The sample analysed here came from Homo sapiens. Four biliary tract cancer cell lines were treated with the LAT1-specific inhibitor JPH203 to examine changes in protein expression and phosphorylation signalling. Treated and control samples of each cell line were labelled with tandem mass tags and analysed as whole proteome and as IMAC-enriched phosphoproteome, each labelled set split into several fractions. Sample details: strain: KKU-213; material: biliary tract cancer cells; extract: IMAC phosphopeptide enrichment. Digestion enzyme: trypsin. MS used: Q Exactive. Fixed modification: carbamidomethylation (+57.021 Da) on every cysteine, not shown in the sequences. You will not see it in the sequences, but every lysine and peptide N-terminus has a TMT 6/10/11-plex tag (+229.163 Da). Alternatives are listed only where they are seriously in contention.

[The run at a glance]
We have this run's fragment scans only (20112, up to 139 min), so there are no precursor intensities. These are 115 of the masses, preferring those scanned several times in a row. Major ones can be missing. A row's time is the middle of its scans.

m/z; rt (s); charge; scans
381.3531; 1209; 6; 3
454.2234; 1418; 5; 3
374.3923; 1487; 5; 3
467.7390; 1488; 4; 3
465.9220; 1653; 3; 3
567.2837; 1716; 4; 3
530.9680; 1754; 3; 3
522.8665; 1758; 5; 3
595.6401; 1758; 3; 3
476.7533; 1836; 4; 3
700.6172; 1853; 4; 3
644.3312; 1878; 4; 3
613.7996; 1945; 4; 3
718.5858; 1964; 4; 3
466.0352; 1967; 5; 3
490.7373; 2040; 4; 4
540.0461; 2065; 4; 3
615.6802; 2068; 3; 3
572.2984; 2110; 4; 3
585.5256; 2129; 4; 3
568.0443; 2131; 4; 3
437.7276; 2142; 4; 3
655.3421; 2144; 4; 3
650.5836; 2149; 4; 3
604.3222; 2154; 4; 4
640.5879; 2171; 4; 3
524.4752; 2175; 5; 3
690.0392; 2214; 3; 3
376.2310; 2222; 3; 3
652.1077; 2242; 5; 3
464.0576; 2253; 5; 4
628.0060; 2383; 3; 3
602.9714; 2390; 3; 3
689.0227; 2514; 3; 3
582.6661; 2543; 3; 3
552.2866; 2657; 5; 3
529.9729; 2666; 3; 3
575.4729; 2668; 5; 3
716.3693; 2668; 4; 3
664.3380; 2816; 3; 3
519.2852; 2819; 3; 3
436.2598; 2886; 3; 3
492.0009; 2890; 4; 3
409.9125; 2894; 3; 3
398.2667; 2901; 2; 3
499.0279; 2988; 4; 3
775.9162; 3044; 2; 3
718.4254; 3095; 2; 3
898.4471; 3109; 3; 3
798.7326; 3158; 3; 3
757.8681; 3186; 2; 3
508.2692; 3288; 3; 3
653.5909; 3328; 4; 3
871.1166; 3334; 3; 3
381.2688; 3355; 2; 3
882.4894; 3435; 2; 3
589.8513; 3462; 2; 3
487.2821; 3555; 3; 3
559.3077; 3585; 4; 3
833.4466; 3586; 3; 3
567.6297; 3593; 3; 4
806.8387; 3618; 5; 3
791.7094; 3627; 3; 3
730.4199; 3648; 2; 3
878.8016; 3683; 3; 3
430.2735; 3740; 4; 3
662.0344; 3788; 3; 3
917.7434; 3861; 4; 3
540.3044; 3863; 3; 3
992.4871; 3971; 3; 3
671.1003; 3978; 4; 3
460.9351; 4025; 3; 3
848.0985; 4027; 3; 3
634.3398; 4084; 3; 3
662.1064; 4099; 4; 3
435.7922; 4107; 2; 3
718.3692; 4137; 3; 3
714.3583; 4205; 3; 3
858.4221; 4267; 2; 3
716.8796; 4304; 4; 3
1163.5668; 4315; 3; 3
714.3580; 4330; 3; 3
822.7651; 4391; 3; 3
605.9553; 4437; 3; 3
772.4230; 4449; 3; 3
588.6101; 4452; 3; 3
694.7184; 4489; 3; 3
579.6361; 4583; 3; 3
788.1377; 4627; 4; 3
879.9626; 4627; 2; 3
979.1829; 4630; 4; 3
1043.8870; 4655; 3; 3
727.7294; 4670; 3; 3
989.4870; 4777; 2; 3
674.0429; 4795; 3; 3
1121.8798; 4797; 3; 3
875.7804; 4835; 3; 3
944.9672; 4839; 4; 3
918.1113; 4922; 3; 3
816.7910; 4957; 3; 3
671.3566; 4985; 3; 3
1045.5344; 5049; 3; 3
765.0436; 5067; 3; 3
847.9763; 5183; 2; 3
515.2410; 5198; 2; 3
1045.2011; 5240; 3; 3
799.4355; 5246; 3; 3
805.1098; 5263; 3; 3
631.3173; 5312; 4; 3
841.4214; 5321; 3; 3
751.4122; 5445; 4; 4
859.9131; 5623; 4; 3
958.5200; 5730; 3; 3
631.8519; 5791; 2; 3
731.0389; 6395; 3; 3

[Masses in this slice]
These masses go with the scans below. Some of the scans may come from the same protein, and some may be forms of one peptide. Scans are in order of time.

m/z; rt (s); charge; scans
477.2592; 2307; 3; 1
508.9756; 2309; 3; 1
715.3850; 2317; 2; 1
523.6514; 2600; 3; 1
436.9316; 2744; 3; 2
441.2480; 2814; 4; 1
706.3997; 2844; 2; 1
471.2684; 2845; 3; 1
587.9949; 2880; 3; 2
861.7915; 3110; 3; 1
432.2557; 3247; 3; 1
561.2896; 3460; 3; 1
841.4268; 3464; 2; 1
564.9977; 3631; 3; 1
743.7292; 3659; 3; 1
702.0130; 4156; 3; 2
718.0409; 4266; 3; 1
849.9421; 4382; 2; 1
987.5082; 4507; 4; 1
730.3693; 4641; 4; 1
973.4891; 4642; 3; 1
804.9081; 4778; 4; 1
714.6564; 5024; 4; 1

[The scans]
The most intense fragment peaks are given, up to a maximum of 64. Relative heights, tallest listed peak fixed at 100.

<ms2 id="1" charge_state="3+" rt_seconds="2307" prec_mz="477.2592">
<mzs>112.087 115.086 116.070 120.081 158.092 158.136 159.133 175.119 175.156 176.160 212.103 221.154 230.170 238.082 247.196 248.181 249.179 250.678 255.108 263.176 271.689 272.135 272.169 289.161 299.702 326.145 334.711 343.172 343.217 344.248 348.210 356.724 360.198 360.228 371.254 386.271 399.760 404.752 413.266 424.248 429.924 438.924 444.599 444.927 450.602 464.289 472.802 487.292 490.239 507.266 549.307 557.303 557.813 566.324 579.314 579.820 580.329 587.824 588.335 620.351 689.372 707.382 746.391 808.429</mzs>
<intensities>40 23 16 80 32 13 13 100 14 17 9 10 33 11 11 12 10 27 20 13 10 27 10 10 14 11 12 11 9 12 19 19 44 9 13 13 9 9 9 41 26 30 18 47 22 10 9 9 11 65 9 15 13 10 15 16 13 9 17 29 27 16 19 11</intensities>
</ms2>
Matched peaks: 175.12 y1, 120.08 imm(F), 507.27 y4, 360.20 y3, 112.09 imm(R-NH3), 230.17 cleaved tag, 158.09 y1-NH3, 620.35 y5, 272.14 y2-NH3, 689.37 y6-H2O, 356.72 b4-H3PO4^2+, 444.60 precursor-H3PO4^3+, 707.38 y6, 386.27 b1, 263.18 b2-NH3^2+, 343.17 y3-NH3, 490.24 y4-NH3, 271.69 b2^2+, 289.16 y2, 413.27 b5-H3PO4^2+
Peptide candidates:
#1 RRT(ph)SLFANR, probability 60%
#2 RRTS(ph)LFANR, probability 40%
The peaks do not settle the modification site.

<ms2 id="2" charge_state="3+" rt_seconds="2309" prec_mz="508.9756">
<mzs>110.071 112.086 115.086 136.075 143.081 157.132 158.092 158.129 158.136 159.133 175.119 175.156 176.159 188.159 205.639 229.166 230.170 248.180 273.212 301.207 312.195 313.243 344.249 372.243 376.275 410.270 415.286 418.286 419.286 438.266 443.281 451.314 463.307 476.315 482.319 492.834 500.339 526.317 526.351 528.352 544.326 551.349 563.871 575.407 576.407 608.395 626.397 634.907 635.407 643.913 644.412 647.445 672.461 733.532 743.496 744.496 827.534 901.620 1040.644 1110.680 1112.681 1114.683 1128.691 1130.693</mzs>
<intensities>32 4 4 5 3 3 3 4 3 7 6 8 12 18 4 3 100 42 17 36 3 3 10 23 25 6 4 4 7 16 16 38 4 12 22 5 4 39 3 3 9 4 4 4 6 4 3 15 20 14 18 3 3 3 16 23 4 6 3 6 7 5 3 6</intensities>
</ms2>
Matched peaks: 230.17 cleaved tag, 526.32 b4-H3PO4, 451.31 y4^2+, 301.21 b1, 376.28 y1, 372.24 b2, 273.21 a1, 443.28 b3, 476.32 precursor-H3PO4^3+, 344.25 a2, 901.62 y4, 492.83 y5-H3PO4^2+, 415.29 a3, 563.87 y7-H3PO4^2+, 528.35 y6-H3PO4^2+, 733.53 y2, 526.35 internal PAK
Peptide candidates:
#1 AAAT(ph)PAKK, probability 99%

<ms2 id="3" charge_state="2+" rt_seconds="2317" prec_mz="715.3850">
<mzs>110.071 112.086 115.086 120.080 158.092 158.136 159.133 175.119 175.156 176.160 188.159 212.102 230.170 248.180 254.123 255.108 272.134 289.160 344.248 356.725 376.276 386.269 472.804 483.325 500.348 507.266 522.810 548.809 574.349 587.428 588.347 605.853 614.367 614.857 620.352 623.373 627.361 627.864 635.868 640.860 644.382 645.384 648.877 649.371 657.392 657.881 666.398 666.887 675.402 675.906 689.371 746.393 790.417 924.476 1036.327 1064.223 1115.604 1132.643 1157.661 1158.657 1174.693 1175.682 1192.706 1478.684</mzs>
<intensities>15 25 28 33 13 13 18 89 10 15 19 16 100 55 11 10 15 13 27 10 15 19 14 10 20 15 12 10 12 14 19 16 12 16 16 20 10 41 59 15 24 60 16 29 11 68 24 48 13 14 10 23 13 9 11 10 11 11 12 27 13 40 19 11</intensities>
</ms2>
Matched peaks: 230.17 cleaved tag, 175.12 y1, 120.08 imm(F), 112.09 imm(R-NH3), 666.40 precursor-H3PO4^2+, 386.27 b1, 620.35 y5, 272.13 y2-NH3, 507.27 y4, 790.42 y7-H3PO4, 158.09 y1-NH3, 289.16 y2, 1157.66 b8-H3PO4, 689.37 y6-H3PO4, 356.73 b4-H3PO4^2+
Peptide candidates:
#1 RRTS(ph)LFANR, probability 90%
#2 RRT(ph)SLFANR, probability 10%
The peaks do not settle the modification site.

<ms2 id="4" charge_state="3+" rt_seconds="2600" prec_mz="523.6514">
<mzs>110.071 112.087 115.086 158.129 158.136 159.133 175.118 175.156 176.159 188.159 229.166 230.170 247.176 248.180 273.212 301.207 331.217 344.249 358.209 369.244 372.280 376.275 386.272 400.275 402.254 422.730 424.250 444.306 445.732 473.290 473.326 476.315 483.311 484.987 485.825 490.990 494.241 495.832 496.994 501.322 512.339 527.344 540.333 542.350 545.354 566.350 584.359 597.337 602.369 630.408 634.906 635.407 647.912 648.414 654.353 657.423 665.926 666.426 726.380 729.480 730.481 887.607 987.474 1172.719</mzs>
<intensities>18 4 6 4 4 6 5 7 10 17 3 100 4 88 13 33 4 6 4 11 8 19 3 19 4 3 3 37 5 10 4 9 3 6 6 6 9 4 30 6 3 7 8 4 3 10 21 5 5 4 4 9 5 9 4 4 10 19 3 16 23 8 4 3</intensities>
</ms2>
Matched peaks: 230.17 cleaved tag, 444.31 y4^2+, 301.21 b1, 584.36 b4-H3PO4, 400.28 b2, 376.28 y1, 273.21 a1, 887.61 y4, 372.28 a2, 485.83 y5-H3PO4^2+, 501.32 b3, 490.99 precursor-H3PO4^3+, 597.34 b7^2+, 473.33 a3, 512.34 internal PGK, 483.31 b3-H2O
Peptide candidates:
#1 AVTT(ph)PGKK, probability 99%

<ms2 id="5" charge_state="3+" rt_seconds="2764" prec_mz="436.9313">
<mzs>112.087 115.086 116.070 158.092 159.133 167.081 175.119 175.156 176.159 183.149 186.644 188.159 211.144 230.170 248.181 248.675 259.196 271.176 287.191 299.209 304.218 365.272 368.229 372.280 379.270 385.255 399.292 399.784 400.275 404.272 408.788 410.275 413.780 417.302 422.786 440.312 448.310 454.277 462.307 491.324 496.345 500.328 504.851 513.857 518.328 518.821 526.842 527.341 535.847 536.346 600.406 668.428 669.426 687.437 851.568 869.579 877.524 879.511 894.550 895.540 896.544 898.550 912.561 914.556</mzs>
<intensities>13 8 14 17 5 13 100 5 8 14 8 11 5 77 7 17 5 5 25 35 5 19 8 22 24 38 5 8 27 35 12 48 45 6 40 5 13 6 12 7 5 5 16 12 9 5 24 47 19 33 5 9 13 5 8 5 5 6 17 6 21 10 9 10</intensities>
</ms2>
Matched peaks: 175.12 y1, 230.17 cleaved tag, 413.78 b4-H3PO4^2+, 385.26 y3, 404.27 precursor-H3PO4^3+, 400.28 b2, 287.19 b1, 379.27 b3^2+, 372.28 a2, 158.09 y1-NH3, 112.09 imm(R-NH3), 462.31 b5-H3PO4^2+, 368.23 y3-NH3, 454.28 y4-H3PO4, 259.20 a1, 271.18 y2-NH3
Peptide candidates:
#1 GIKS(ph)PIR, probability 99%

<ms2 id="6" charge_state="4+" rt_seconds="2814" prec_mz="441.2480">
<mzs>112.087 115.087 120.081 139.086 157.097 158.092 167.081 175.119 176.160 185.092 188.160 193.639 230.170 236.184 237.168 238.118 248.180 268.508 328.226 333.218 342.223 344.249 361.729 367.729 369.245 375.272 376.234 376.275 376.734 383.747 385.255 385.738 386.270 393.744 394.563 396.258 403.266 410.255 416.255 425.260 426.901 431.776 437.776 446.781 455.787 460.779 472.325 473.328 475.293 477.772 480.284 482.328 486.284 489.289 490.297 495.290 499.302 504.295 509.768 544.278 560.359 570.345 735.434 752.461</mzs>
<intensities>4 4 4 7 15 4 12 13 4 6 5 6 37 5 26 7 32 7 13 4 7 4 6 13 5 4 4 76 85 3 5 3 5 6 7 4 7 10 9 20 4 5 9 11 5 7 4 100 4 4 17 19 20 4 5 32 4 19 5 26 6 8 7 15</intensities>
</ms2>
Matched peaks: 473.33 y2, 376.73 b5-H3PO4^2+, 376.28 y1, 230.17 cleaved tag, 237.17 y2^2+, 544.28 b8-H2O^2+, 425.26 b6-H3PO4^2+, 482.33 b2-NH3, 504.30 b8-H3PO4^2+, 157.10 internal PS-CO, 752.46 b5-H3PO4, 167.08 internal PS-H2O, 460.78 b7-H3PO4^2+, 342.22 b4^2+, 560.36 y3, 193.64 b1^2+, 185.09 internal PS, 509.77 b7^2+, 386.27 b1, 333.22 b4-H2O^2+, 112.09 imm(R-NH3)
Peptide candidates:
#1 RLPSS(ph)PASPSPK, probability 85%
#2 RLPS(ph)SPASPSPK, probability 15%
The peaks do not settle the modification site.

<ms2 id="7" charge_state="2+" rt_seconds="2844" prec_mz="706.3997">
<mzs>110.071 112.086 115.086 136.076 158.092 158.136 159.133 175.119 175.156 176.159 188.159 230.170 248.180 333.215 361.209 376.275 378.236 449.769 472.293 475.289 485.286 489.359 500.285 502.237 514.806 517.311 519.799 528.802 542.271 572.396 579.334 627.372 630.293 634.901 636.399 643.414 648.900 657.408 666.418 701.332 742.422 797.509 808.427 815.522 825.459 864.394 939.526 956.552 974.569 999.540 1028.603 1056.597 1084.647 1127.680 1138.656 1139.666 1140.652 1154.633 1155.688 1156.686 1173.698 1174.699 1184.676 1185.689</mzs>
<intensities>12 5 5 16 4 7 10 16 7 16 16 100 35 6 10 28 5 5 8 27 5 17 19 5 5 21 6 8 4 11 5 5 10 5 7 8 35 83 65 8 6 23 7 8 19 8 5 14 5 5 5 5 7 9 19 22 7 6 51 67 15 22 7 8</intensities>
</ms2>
Matched peaks: 230.17 cleaved tag, 657.41 precursor-H3PO4^2+, 376.28 y1, 797.51 y5-H3PO4, 517.31 b2, 825.46 b5-H3PO4, 500.29 b2-NH3, 489.36 y2, 572.40 y3-H3PO4, 361.21 b1, 333.22 a1, 742.42 b4, 112.09 imm(R-NH3)
Peptide candidates:
#1 MRPQT(ph)LK, probability 99%

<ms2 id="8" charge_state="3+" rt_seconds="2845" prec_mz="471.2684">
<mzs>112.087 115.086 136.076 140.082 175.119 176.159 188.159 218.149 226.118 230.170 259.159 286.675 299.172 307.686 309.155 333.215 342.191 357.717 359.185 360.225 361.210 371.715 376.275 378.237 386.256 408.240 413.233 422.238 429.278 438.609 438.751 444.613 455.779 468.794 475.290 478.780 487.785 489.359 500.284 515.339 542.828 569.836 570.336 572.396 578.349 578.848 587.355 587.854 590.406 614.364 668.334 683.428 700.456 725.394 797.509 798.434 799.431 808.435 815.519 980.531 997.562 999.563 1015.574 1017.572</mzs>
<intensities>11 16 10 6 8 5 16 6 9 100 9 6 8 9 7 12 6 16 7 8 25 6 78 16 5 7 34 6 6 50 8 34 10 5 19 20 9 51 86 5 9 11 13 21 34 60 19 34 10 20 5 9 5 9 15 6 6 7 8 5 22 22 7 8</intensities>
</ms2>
The same neutral mass as scan 7, at another charge and at about the same time. Recurring here: that scan's b1, y1 and y2.
Matched peaks: 230.17 cleaved tag, 500.28 b2-NH3, 376.28 y1, 489.36 y2, 438.61 precursor-H3PO4^3+, 413.23 b5-H3PO4^2+, 361.21 b1, 572.40 y3-H3PO4, 614.36 b3, 797.51 y5-H3PO4, 333.22 a1, 112.09 imm(R-NH3), 259.16 b2^2+, 307.69 b3^2+, 725.39 b4-NH3, 299.17 b3-NH3^2+, 371.72 b4^2+, 798.43 y4, 799.43 y4 isotope, 700.46 y4-H3PO4
Peptide candidates:
#1 MRPQT(ph)LK, probability 99%

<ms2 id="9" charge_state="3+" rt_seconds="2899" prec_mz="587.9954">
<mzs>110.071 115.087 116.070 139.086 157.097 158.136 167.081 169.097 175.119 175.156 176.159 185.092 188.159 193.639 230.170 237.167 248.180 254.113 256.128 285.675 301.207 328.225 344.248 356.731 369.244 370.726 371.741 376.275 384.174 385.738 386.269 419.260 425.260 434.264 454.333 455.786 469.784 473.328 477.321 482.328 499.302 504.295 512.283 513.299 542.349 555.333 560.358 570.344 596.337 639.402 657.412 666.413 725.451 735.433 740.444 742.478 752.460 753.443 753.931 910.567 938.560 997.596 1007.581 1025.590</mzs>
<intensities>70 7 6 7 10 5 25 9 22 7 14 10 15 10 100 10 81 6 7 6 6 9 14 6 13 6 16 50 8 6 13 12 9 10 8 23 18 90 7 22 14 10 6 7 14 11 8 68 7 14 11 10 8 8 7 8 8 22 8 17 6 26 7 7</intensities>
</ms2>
The same neutral mass as scan 6, at another charge. A modification may sit on another residue here, which would move the fragments between the two sites. Shared peaks include that scan's b1, b1^2+, y1, y2, y2^2+ and y3.
Matched peaks: 230.17 cleaved tag, 473.33 y2, 376.28 y1, 753.44 b5-NH3, 482.33 b2-NH3, 469.78 b7^2+, 910.57 a7, 542.35 y3-H2O, 639.40 y4-H2O, 386.27 b1, 657.41 y4, 555.33 precursor-H3PO4^3+, 193.64 b1^2+, 237.17 y2^2+, 504.30 b8-H3PO4^2+, 434.26 b6^2+, 666.41 b4-NH3, 425.26 b6-H2O^2+, 560.36 y3, 752.46 b5-H2O, 1007.58 b8-H3PO4, 596.34 b10-H3PO4^2+, 256.13 internal SPA, 938.56 b7, 385.74 b5^2+
Peptide candidates:
#1 RLPSSPAS(ph)PSPK, probability 50%
#2 RLPSSPASPS(ph)PK, probability 45%
The peaks do not settle the modification site.

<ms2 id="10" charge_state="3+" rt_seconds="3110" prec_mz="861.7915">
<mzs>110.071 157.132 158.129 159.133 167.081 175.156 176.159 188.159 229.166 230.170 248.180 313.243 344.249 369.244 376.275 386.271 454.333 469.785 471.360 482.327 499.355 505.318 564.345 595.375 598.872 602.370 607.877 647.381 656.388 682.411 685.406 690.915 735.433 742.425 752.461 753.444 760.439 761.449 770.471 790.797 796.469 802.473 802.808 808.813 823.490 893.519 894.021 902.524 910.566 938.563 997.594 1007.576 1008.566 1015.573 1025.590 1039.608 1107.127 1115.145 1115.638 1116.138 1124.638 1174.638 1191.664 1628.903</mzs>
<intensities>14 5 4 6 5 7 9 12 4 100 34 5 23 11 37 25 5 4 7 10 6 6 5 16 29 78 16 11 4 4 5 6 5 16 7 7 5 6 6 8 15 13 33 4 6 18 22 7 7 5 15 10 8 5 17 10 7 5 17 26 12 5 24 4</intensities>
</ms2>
Matched peaks: 230.17 cleaved tag, 602.37 y3, 376.28 y1, 598.87 y7-H3PO4^2+, 386.27 b1, 1191.66 b10-H3PO4, 1025.59 b8, 742.43 y5-H3PO4, 997.59 a8, 482.33 b2-NH3, 1007.58 b8-H2O, 1008.57 b8-NH3, 753.44 b5-NH3, 910.57 a7, 471.36 a2, 752.46 b5-H2O, 505.32 y2, 499.36 b2, 770.47 b5, 823.49 b12-H3PO4^2+, 685.41 y4-H3PO4, 938.56 b7, 469.79 b7^2+
Peptide candidates:
#1 RLPSSPASPS(ph)PKGT(ph)PEK, probability 98%

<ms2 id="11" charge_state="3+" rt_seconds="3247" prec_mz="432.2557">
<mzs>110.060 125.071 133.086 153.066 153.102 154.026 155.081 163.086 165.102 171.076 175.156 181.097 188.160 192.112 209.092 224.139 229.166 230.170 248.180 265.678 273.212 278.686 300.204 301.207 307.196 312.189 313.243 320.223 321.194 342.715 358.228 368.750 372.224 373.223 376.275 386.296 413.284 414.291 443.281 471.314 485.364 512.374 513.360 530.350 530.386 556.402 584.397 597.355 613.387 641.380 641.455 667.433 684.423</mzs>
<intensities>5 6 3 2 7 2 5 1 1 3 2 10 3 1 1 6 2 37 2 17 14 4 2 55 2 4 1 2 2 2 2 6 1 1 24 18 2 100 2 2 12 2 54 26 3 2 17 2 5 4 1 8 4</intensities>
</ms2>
Matched peaks: 414.29 b2, 301.21 b1, 513.36 b3, 230.17 cleaved tag, 530.35 y3, 376.28 y1, 386.30 a2, 584.40 b4, 265.68 y3^2+, 273.21 a1, 485.36 a3, 667.43 b5-H3PO4, 613.39 y4-H3PO4, 155.08 internal PG, 684.42 y5-H3PO4, 307.20 y4-H3PO4^2+, 342.72 y5-H3PO4^2+, 556.40 a4
Peptide candidates:
#1 ALVAT(ph)PGK, probability 99%

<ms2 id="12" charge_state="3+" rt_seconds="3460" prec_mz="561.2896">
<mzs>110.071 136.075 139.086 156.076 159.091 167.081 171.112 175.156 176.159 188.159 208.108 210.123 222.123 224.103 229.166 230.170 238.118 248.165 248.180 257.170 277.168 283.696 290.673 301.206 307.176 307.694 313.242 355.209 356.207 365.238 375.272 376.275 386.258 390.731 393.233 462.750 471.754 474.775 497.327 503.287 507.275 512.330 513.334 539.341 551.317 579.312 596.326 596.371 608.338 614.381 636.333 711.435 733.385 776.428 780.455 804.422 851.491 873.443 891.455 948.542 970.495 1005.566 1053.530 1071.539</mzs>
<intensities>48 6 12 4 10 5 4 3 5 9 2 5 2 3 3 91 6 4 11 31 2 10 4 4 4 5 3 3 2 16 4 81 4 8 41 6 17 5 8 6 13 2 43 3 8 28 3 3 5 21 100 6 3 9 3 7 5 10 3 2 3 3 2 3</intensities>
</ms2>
Matched peaks: 636.33 b3, 230.17 cleaved tag, 376.28 y1, 110.07 imm(H), 513.33 y2, 393.23 b1, 257.17 y2^2+, 579.31 b2, 614.38 y3, 365.24 a1, 873.44 b6-H3PO4, 159.09 imm(W), 776.43 a5, 390.73 y5-H3PO4^2+, 551.32 a2, 804.42 b5, 711.44 y4, 136.08 imm(Y), 503.29 y8-H3PO4^2+, 307.69 y3^2+, 474.78 y7-H3PO4^2+, 851.49 y6-H3PO4, 608.34 a3, 780.46 y5-H3PO4, 733.39 b4, 1005.57 y8-H3PO4, 596.37 y3-H2O, 970.50 b7-H3PO4, 596.33 y9-H3PO4^2+, 1071.54 b8-H3PO4, 948.54 y7-H3PO4
Peptide candidates:
#1 YWGPAS(ph)PTHK, probability 99%

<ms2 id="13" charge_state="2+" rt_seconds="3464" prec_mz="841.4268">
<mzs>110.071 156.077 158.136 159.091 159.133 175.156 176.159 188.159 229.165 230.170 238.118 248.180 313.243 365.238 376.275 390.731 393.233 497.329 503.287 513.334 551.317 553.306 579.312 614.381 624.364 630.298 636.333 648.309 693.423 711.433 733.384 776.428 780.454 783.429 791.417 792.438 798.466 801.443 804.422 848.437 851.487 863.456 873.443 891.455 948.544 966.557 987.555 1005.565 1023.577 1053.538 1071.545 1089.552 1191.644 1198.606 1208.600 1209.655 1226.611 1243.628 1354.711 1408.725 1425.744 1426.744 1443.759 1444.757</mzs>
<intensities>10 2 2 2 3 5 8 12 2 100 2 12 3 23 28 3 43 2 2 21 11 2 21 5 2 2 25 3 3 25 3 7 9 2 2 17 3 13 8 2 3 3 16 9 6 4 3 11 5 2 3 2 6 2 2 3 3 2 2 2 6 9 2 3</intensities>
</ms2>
Same neutral mass as scan 12, at another charge and at about the same time. The peaks in common include scan 12's b2, b3, b4, b5, y1, y2, y3 and y4.
Matched peaks: 230.17 cleaved tag, 393.23 b1, 376.28 y1, 711.43 y4, 636.33 b3, 365.24 a1, 513.33 y2, 579.31 b2, 792.44 precursor-H3PO4^2+, 873.44 b6-H3PO4, 1005.57 y8-H3PO4, 551.32 a2, 110.07 imm(H), 780.45 y5-H3PO4, 804.42 b5, 776.43 a5, 1191.64 y9-H3PO4, 948.54 y7-H3PO4, 614.38 y3, 733.38 b4, 1071.55 b8-H3PO4, 693.42 y4-H2O, 851.49 y6-H3PO4, 390.73 y5-H3PO4^2+, 1208.60 b9-H3PO4, 503.29 y8-H3PO4^2+, 159.09 imm(W)
Peptide candidates:
#1 YWGPAS(ph)PTHK, probability 99%

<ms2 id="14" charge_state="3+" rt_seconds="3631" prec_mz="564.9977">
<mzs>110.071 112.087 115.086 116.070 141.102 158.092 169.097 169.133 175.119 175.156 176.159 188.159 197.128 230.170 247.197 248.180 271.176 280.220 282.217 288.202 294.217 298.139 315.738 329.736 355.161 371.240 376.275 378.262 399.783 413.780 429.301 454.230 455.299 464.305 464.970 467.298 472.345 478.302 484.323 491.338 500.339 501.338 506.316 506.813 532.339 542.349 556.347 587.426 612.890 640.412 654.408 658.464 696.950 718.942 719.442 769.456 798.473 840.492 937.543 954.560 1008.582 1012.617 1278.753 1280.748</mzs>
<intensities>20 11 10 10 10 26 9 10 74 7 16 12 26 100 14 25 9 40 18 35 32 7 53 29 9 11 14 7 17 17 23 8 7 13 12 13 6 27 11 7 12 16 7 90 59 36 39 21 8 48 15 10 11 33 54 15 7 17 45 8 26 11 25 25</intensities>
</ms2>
Matched peaks: 230.17 cleaved tag, 506.81 b6^2+, 175.12 y1, 532.34 precursor-H3PO4^3+, 640.41 y6-H3PO4, 937.54 y9-H3PO4, 556.35 b7^2+, 288.20 y2, 294.22 b1^2+, 329.74 b2^2+, 478.30 b5^2+, 158.09 y1-NH3, 1008.58 y10-H3PO4, 587.43 b1, 413.78 b4^2+, 840.49 y8-H3PO4, 654.41 b9-H3PO4^2+, 769.46 y7-H3PO4, 1012.62 b6, 484.32 y4-H3PO4, 371.24 y3-H3PO4, 112.09 imm(R-NH3), 658.46 b2, 141.10 internal AP-CO, 169.10 internal AP, 355.16 internal PAEG, 271.18 y2-NH3, 612.89 b8^2+, 454.23 internal PAEGV, 378.26 b3^2+, 298.14 internal PAE
Peptide candidates:
#1 KAPAEGVLT(ph)LR, probability 99%

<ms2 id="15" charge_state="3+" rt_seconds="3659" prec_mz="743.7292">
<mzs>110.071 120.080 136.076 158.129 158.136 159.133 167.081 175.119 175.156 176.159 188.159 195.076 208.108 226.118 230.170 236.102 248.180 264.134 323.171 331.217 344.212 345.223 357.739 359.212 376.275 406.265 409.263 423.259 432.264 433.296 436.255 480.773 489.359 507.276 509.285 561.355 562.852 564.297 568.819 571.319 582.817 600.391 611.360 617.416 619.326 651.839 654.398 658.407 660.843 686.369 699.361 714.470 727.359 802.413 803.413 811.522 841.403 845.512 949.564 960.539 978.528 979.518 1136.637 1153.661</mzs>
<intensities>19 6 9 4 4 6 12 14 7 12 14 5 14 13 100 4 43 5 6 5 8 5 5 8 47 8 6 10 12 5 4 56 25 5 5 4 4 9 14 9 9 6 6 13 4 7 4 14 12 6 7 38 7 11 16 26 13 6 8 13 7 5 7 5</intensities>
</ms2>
Matched peaks: 230.17 cleaved tag, 480.77 b4^2+, 376.28 y1, 714.47 y4, 811.52 y5, 489.36 y2, 960.54 b4, 617.42 y3, 660.84 b8-H3PO4^2+, 423.26 b3^2+, 582.82 b6^2+, 359.21 b1, 406.27 y5^2+, 978.53 y6, 323.17 internal PPQ, 845.51 b3, 600.39 y3-NH3, 120.08 imm(F), 509.29 b5^2+, 357.74 y4^2+, 331.22 a1, 436.26 internal PPQI
Peptide candidates:
#1 EKEN(deam)GFSS(ph)PPQIK, probability 90%

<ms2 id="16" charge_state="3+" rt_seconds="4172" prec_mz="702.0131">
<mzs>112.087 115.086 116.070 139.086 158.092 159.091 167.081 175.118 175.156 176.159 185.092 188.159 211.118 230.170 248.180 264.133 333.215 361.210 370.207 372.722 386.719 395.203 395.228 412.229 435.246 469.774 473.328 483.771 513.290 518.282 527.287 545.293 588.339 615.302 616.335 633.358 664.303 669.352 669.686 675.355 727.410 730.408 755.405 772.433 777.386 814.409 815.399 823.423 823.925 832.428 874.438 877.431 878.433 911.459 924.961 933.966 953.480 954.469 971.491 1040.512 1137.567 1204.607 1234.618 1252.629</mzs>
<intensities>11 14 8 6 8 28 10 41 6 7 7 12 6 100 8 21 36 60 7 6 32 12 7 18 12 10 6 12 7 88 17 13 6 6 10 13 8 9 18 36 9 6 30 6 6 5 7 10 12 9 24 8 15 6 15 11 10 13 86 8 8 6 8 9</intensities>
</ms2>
Matched peaks: 230.17 cleaved tag, 518.28 b8-H3PO4^2+, 971.49 y8, 361.21 b1, 175.12 y1, 333.22 a1, 386.72 b5^2+, 755.41 b5-NH3, 159.09 imm(W), 874.44 y7, 412.23 internal PSAR, 669.69 precursor-H3PO4^3+ isotope, 527.29 b3-H2O, 954.47 y8-NH3, 545.29 b3, 483.77 b7^2+, 823.93 y15-H3PO4^2+ isotope, 435.25 b6^2+, 112.09 imm(R-NH3), 616.34 b4, 823.42 y15-H3PO4^2+, 953.48 y8-H2O, 167.08 internal PS-H2O, 669.35 precursor-H3PO4^3+, 1234.62 y11-H3PO4, 664.30 y5, 1040.51 y9-H3PO4, 1137.57 y10-H3PO4, 158.09 y1-NH3, 395.23 internal PPLS, 185.09 internal PS, 588.34 a4, 777.39 y6, 772.43 b5
Peptide candidates:
#1 MPSARPPS(ph)PPLSSWER, probability 99%

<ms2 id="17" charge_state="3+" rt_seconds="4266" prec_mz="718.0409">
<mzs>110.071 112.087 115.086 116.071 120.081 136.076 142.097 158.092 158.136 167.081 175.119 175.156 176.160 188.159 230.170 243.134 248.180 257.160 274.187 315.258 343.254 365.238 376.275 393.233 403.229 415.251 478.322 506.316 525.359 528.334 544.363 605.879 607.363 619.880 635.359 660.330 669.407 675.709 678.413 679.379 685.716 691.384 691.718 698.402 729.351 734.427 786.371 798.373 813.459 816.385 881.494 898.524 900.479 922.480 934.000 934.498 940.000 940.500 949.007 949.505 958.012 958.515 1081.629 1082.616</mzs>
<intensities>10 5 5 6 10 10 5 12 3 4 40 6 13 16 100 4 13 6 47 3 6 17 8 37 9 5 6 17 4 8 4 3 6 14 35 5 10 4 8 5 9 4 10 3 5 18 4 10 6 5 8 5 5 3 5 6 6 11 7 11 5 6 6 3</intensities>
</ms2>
Matched peaks: 230.17 cleaved tag, 274.19 y2, 175.12 y1, 393.23 b1, 635.36 b3, 734.43 b4, 506.32 b2, 365.24 a1, 619.88 b6^2+, 158.09 y1-NH3, 120.08 imm(F), 136.08 imm(Y), 403.23 y3, 881.49 b5, 257.16 y2-NH3, 478.32 a2, 607.36 a3, 660.33 y5, 112.09 imm(R-NH3), 816.39 y7-H3PO4, 729.35 y6-H3PO4, 243.13 internal IE
Peptide candidates:
#1 YIEVFKSS(ph)QEEVR, probability 90%
#2 YIEVFKS(ph)SQEEVR, probability 10%
The peaks do not settle the modification site.

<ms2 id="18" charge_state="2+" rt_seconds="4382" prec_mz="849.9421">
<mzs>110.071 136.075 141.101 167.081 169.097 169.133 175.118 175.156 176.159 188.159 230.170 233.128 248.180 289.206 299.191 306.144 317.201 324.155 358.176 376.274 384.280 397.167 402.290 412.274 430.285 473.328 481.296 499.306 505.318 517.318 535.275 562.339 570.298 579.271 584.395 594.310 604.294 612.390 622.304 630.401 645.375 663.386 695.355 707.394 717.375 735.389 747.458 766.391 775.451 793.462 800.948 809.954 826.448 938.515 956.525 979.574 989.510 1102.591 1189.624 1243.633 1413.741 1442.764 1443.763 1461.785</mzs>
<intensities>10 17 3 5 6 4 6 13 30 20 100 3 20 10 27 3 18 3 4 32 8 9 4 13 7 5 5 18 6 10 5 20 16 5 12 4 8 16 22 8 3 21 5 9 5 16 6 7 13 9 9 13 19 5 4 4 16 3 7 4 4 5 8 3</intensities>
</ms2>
Matched peaks: 230.17 cleaved tag, 376.27 y1, 663.39 y4, 562.34 y3, 826.45 y5, 499.31 b3-H3PO4, 136.08 imm(Y), 612.39 b4-H3PO4, 989.51 y6, 775.45 b5-H3PO4, 412.27 b2-H3PO4, 800.95 precursor-H3PO4^2+, 397.17 b1, 1189.62 y8, 505.32 y2, 579.27 b3-H2O, 938.52 b6-H3PO4, 645.38 y4-H2O, 1102.59 y7
Peptide candidates:
#1 S(ph)ISLYYTGEK, probability 95%

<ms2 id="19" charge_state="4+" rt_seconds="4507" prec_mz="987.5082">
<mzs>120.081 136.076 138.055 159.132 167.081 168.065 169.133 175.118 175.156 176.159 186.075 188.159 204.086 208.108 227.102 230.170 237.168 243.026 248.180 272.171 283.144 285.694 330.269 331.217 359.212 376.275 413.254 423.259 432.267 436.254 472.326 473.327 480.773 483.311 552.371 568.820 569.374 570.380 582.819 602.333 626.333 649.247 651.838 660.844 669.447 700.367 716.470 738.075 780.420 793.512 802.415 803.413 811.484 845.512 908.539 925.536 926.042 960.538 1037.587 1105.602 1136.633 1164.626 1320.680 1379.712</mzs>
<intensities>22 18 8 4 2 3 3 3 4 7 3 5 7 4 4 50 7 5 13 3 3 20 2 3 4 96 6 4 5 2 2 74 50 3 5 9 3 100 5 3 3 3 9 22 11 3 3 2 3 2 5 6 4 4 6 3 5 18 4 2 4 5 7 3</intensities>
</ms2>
Against scan 15, this peptide measures about 1717.84 Da heavier. Shared peaks include scan 15's b1, b3, b3^2+, b4, b4^2+, b6^2+ and y1.
Matched peaks: 570.38 y3, 376.28 y1, 473.33 y2, 480.77 b4^2+, 230.17 cleaved tag, 120.08 imm(F), 660.84 b8-H3PO4^2+, 285.69 y3^2+, 136.08 imm(Y), 960.54 b4, 669.45 y4, 1320.68 b8-H3PO4, 237.17 y2^2+, 908.54 internal PPQIKD, 582.82 b6^2+, 552.37 y3-H2O, 1164.63 b6, 359.21 b1, 845.51 b3, 423.26 b3^2+, 227.10 internal EP, 811.48 internal PQIKD, 1136.63 a6, 626.33 b7^2+, 331.22 a1, 602.33 internal KEN(deam), 716.47 b2, 436.25 internal PPQI, 793.51 internal PPQIK
Peptide candidates:
#1 EKEN(deam)GFSS(ph)PPQIKDEPEDDGYFVPPK, probability 90%

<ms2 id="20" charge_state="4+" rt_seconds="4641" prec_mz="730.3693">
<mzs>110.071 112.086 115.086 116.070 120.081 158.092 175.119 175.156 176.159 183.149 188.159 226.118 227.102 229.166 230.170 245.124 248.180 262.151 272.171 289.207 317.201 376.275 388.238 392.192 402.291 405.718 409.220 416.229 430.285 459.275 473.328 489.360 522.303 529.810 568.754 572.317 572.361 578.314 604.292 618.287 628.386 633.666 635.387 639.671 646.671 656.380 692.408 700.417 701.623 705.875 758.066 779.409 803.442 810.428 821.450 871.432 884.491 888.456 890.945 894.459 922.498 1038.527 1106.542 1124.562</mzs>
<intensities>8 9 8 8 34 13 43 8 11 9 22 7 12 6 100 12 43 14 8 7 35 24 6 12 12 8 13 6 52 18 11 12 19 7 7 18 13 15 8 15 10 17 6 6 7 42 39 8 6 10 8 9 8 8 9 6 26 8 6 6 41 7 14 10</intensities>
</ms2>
Matched peaks: 230.17 cleaved tag, 430.29 b2, 175.12 y1, 656.38 b4, 922.50 y8, 692.41 y6, 317.20 b1, 120.08 imm(F), 884.49 b6, 522.30 y4, 572.32 b11^3+, 578.31 b8^2+, 262.15 y2, 1106.54 y10-H3PO4, 409.22 y3, 158.09 y1-NH3, 392.19 y3-NH3, 402.29 a2, 245.12 y2-NH3, 227.10 internal PE, 628.39 a4, 705.88 precursor-H3PO4^4+, 821.45 y7, 112.09 imm(R-NH3), 803.44 y7-H2O, 289.21 a1, 890.95 y14-H3PO4^2+, 635.39 y5
Peptide candidates:
#1 SLPELDRDKSDS(ph)DTEGLLFSR, probability 65%
#2 SLPELDRDKS(ph)DSDTEGLLFSR, probability 35%
The peaks do not settle the modification site.

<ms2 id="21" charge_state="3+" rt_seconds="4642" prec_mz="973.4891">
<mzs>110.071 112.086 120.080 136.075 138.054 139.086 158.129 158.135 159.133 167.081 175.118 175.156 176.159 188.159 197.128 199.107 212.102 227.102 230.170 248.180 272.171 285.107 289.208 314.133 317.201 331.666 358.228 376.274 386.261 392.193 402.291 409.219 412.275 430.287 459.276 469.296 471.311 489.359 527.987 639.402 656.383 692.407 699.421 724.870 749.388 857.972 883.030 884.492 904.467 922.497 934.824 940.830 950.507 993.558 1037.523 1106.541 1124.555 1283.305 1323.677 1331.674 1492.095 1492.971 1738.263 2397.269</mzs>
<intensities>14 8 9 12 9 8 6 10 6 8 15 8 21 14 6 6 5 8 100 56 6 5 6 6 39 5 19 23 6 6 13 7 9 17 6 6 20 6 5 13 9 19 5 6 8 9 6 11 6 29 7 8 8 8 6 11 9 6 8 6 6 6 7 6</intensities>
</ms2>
Matched peaks: 230.17 cleaved tag, 317.20 b1, 922.50 y8, 692.41 y6, 430.29 b2, 175.12 y1, 402.29 a2, 1106.54 y10-H3PO4, 884.49 b6, 857.97 b11^2+, 412.28 b2-H2O, 656.38 b4, 120.08 imm(F), 112.09 imm(R-NH3), 940.83 precursor-H3PO4^3+, 1323.68 b20-H3PO4^2+, 409.22 y3, 1037.52 y9, 289.21 a1, 392.19 y3-NH3
Peptide candidates:
#1 SLPELDRDKSDS(ph)DTEGLLFSR, probability 80%
#2 SLPELDRDKS(ph)DSDTEGLLFSR, probability 20%
The peaks do not settle the modification site.

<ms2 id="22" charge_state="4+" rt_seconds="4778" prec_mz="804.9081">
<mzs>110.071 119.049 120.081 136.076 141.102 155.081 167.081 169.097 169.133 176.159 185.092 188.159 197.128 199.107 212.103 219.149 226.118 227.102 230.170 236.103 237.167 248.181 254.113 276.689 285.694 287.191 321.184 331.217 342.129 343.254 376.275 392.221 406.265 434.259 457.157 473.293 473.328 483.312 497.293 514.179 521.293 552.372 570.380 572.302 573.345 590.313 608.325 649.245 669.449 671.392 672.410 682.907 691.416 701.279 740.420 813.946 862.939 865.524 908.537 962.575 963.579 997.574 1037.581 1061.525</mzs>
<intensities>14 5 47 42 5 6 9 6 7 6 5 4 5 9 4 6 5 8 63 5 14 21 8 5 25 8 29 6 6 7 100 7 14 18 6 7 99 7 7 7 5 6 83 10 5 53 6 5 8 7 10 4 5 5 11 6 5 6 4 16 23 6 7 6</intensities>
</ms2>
Against scan 19, this peptide measures about 730.40 Da lighter. Recurring here: scan 19's y1, y2, y2^2+, y3, y3^2+ and y4.
Matched peaks: 376.28 y1, 473.33 y2, 570.38 y3, 230.17 cleaved tag, 590.31 b4-H3PO4, 120.08 imm(F), 136.08 imm(Y), 285.69 y3^2+, 434.26 b2, 406.27 a2, 237.17 y2^2+, 199.11 internal EP-CO, 227.10 internal EP, 287.19 b1, 669.45 y4, 169.13 internal VP-CO, 514.18 internal PEDDG, 473.29 internal KD, 813.95 b11-H3PO4^2+, 552.37 y3-H2O, 342.13 internal DEP, 457.16 internal PEDD, 521.29 b3, 197.13 internal VP, 226.12 internal PQ, 862.94 b11^2+, 908.54 internal PPQIKD
Peptide candidates:
#1 GFSS(ph)PPQIKDEPEDDGYFVPPK, probability 85%

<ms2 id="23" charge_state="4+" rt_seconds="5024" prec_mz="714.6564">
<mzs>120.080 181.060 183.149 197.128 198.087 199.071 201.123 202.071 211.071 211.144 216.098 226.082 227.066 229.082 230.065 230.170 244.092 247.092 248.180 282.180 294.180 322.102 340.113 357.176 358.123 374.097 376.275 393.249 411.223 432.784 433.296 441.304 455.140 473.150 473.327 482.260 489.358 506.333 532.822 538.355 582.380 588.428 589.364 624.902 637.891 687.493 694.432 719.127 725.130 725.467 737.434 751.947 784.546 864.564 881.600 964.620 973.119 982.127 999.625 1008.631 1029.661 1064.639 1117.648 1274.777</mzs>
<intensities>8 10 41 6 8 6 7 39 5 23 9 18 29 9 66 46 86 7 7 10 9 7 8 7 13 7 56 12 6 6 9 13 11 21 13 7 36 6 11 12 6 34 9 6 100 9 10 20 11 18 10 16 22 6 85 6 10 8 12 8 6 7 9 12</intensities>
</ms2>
Matched peaks: no assignments
Peptide candidates: unassigned

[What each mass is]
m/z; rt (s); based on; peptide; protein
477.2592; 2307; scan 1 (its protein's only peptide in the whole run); RRT(ph)SLFANR (site uncertain); AGAP2 (rests on one peptide)
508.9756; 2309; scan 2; AAAT(ph)PAKK; NCL
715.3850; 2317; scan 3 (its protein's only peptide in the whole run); RRTS(ph)LFANR (site uncertain); AGAP2 (rests on one peptide)
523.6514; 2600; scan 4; AVTT(ph)PGKK; NCL
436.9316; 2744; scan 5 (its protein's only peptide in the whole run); GIKS(ph)PIR; SLF2 (rests on one peptide)
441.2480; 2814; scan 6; RLPSS(ph)PASPSPK (site uncertain); EPB41L1
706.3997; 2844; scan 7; MRPQT(ph)LK; EPS8L2
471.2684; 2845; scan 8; MRPQT(ph)LK; EPS8L2
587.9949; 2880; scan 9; RLPSSPAS(ph)PSPK (site uncertain); EPB41L1
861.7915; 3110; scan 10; RLPSSPASPS(ph)PKGT(ph)PEK; EPB41L1
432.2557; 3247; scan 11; ALVAT(ph)PGK; NCL
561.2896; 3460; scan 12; YWGPAS(ph)PTHK; EPS8L2
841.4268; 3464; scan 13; YWGPAS(ph)PTHK; EPS8L2
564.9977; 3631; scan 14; KAPAEGVLT(ph)LR; EPS8L2
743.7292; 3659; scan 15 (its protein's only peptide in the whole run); EKEN(deam)GFSS(ph)PPQIK; TOP1 (rests on one peptide)
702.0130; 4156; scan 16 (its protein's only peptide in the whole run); MPSARPPS(ph)PPLSSWER; KIF1C (rests on one peptide)
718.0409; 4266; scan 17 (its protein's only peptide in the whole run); YIEVFKSS(ph)QEEVR (site uncertain); HNRNPF (rests on one peptide)
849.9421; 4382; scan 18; S(ph)ISLYYTGEK; NCL
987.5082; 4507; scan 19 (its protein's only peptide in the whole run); EKEN(deam)GFSS(ph)PPQIKDEPEDDGYFVPPK; TOP1 (rests on one peptide)
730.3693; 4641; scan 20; SLPELDRDKSDS(ph)DTEGLLFSR (site uncertain); EPB41L1
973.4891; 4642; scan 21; SLPELDRDKSDS(ph)DTEGLLFSR (site uncertain); EPB41L1
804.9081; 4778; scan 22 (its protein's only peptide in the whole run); GFSS(ph)PPQIKDEPEDDGYFVPPK; TOP1 (rests on one peptide)
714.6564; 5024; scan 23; not assigned; -

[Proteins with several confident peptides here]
- Scans 2, 4, 11 and 18: 4 peptides of Nucleolin (NCL, P19338). These scans cover residues 89-96, 103-110, 117-124 and 458-467 of its 710 residues.
- Scans 6, 9, 10, 20 and 21: 3 peptides of Band 4.1-like protein 1 (EPB41L1, Q9H4G0). These scans cover residues 537-553 and 639-659 of its 881 residues.
- Scans 7, 8, 12, 13 and 14: 3 peptides of Epidermal growth factor receptor kinase substrate 8-like protein 2 (EPS8L2, Q9H6S3). These scans cover residues 180-186, 295-305 and 565-574 of its 715 residues.
- Scans 15, 19 and 22: 3 peptides of DNA topoisomerase 1 (TOP1, P11387). These scans cover residues 105-130 of its 765 residues.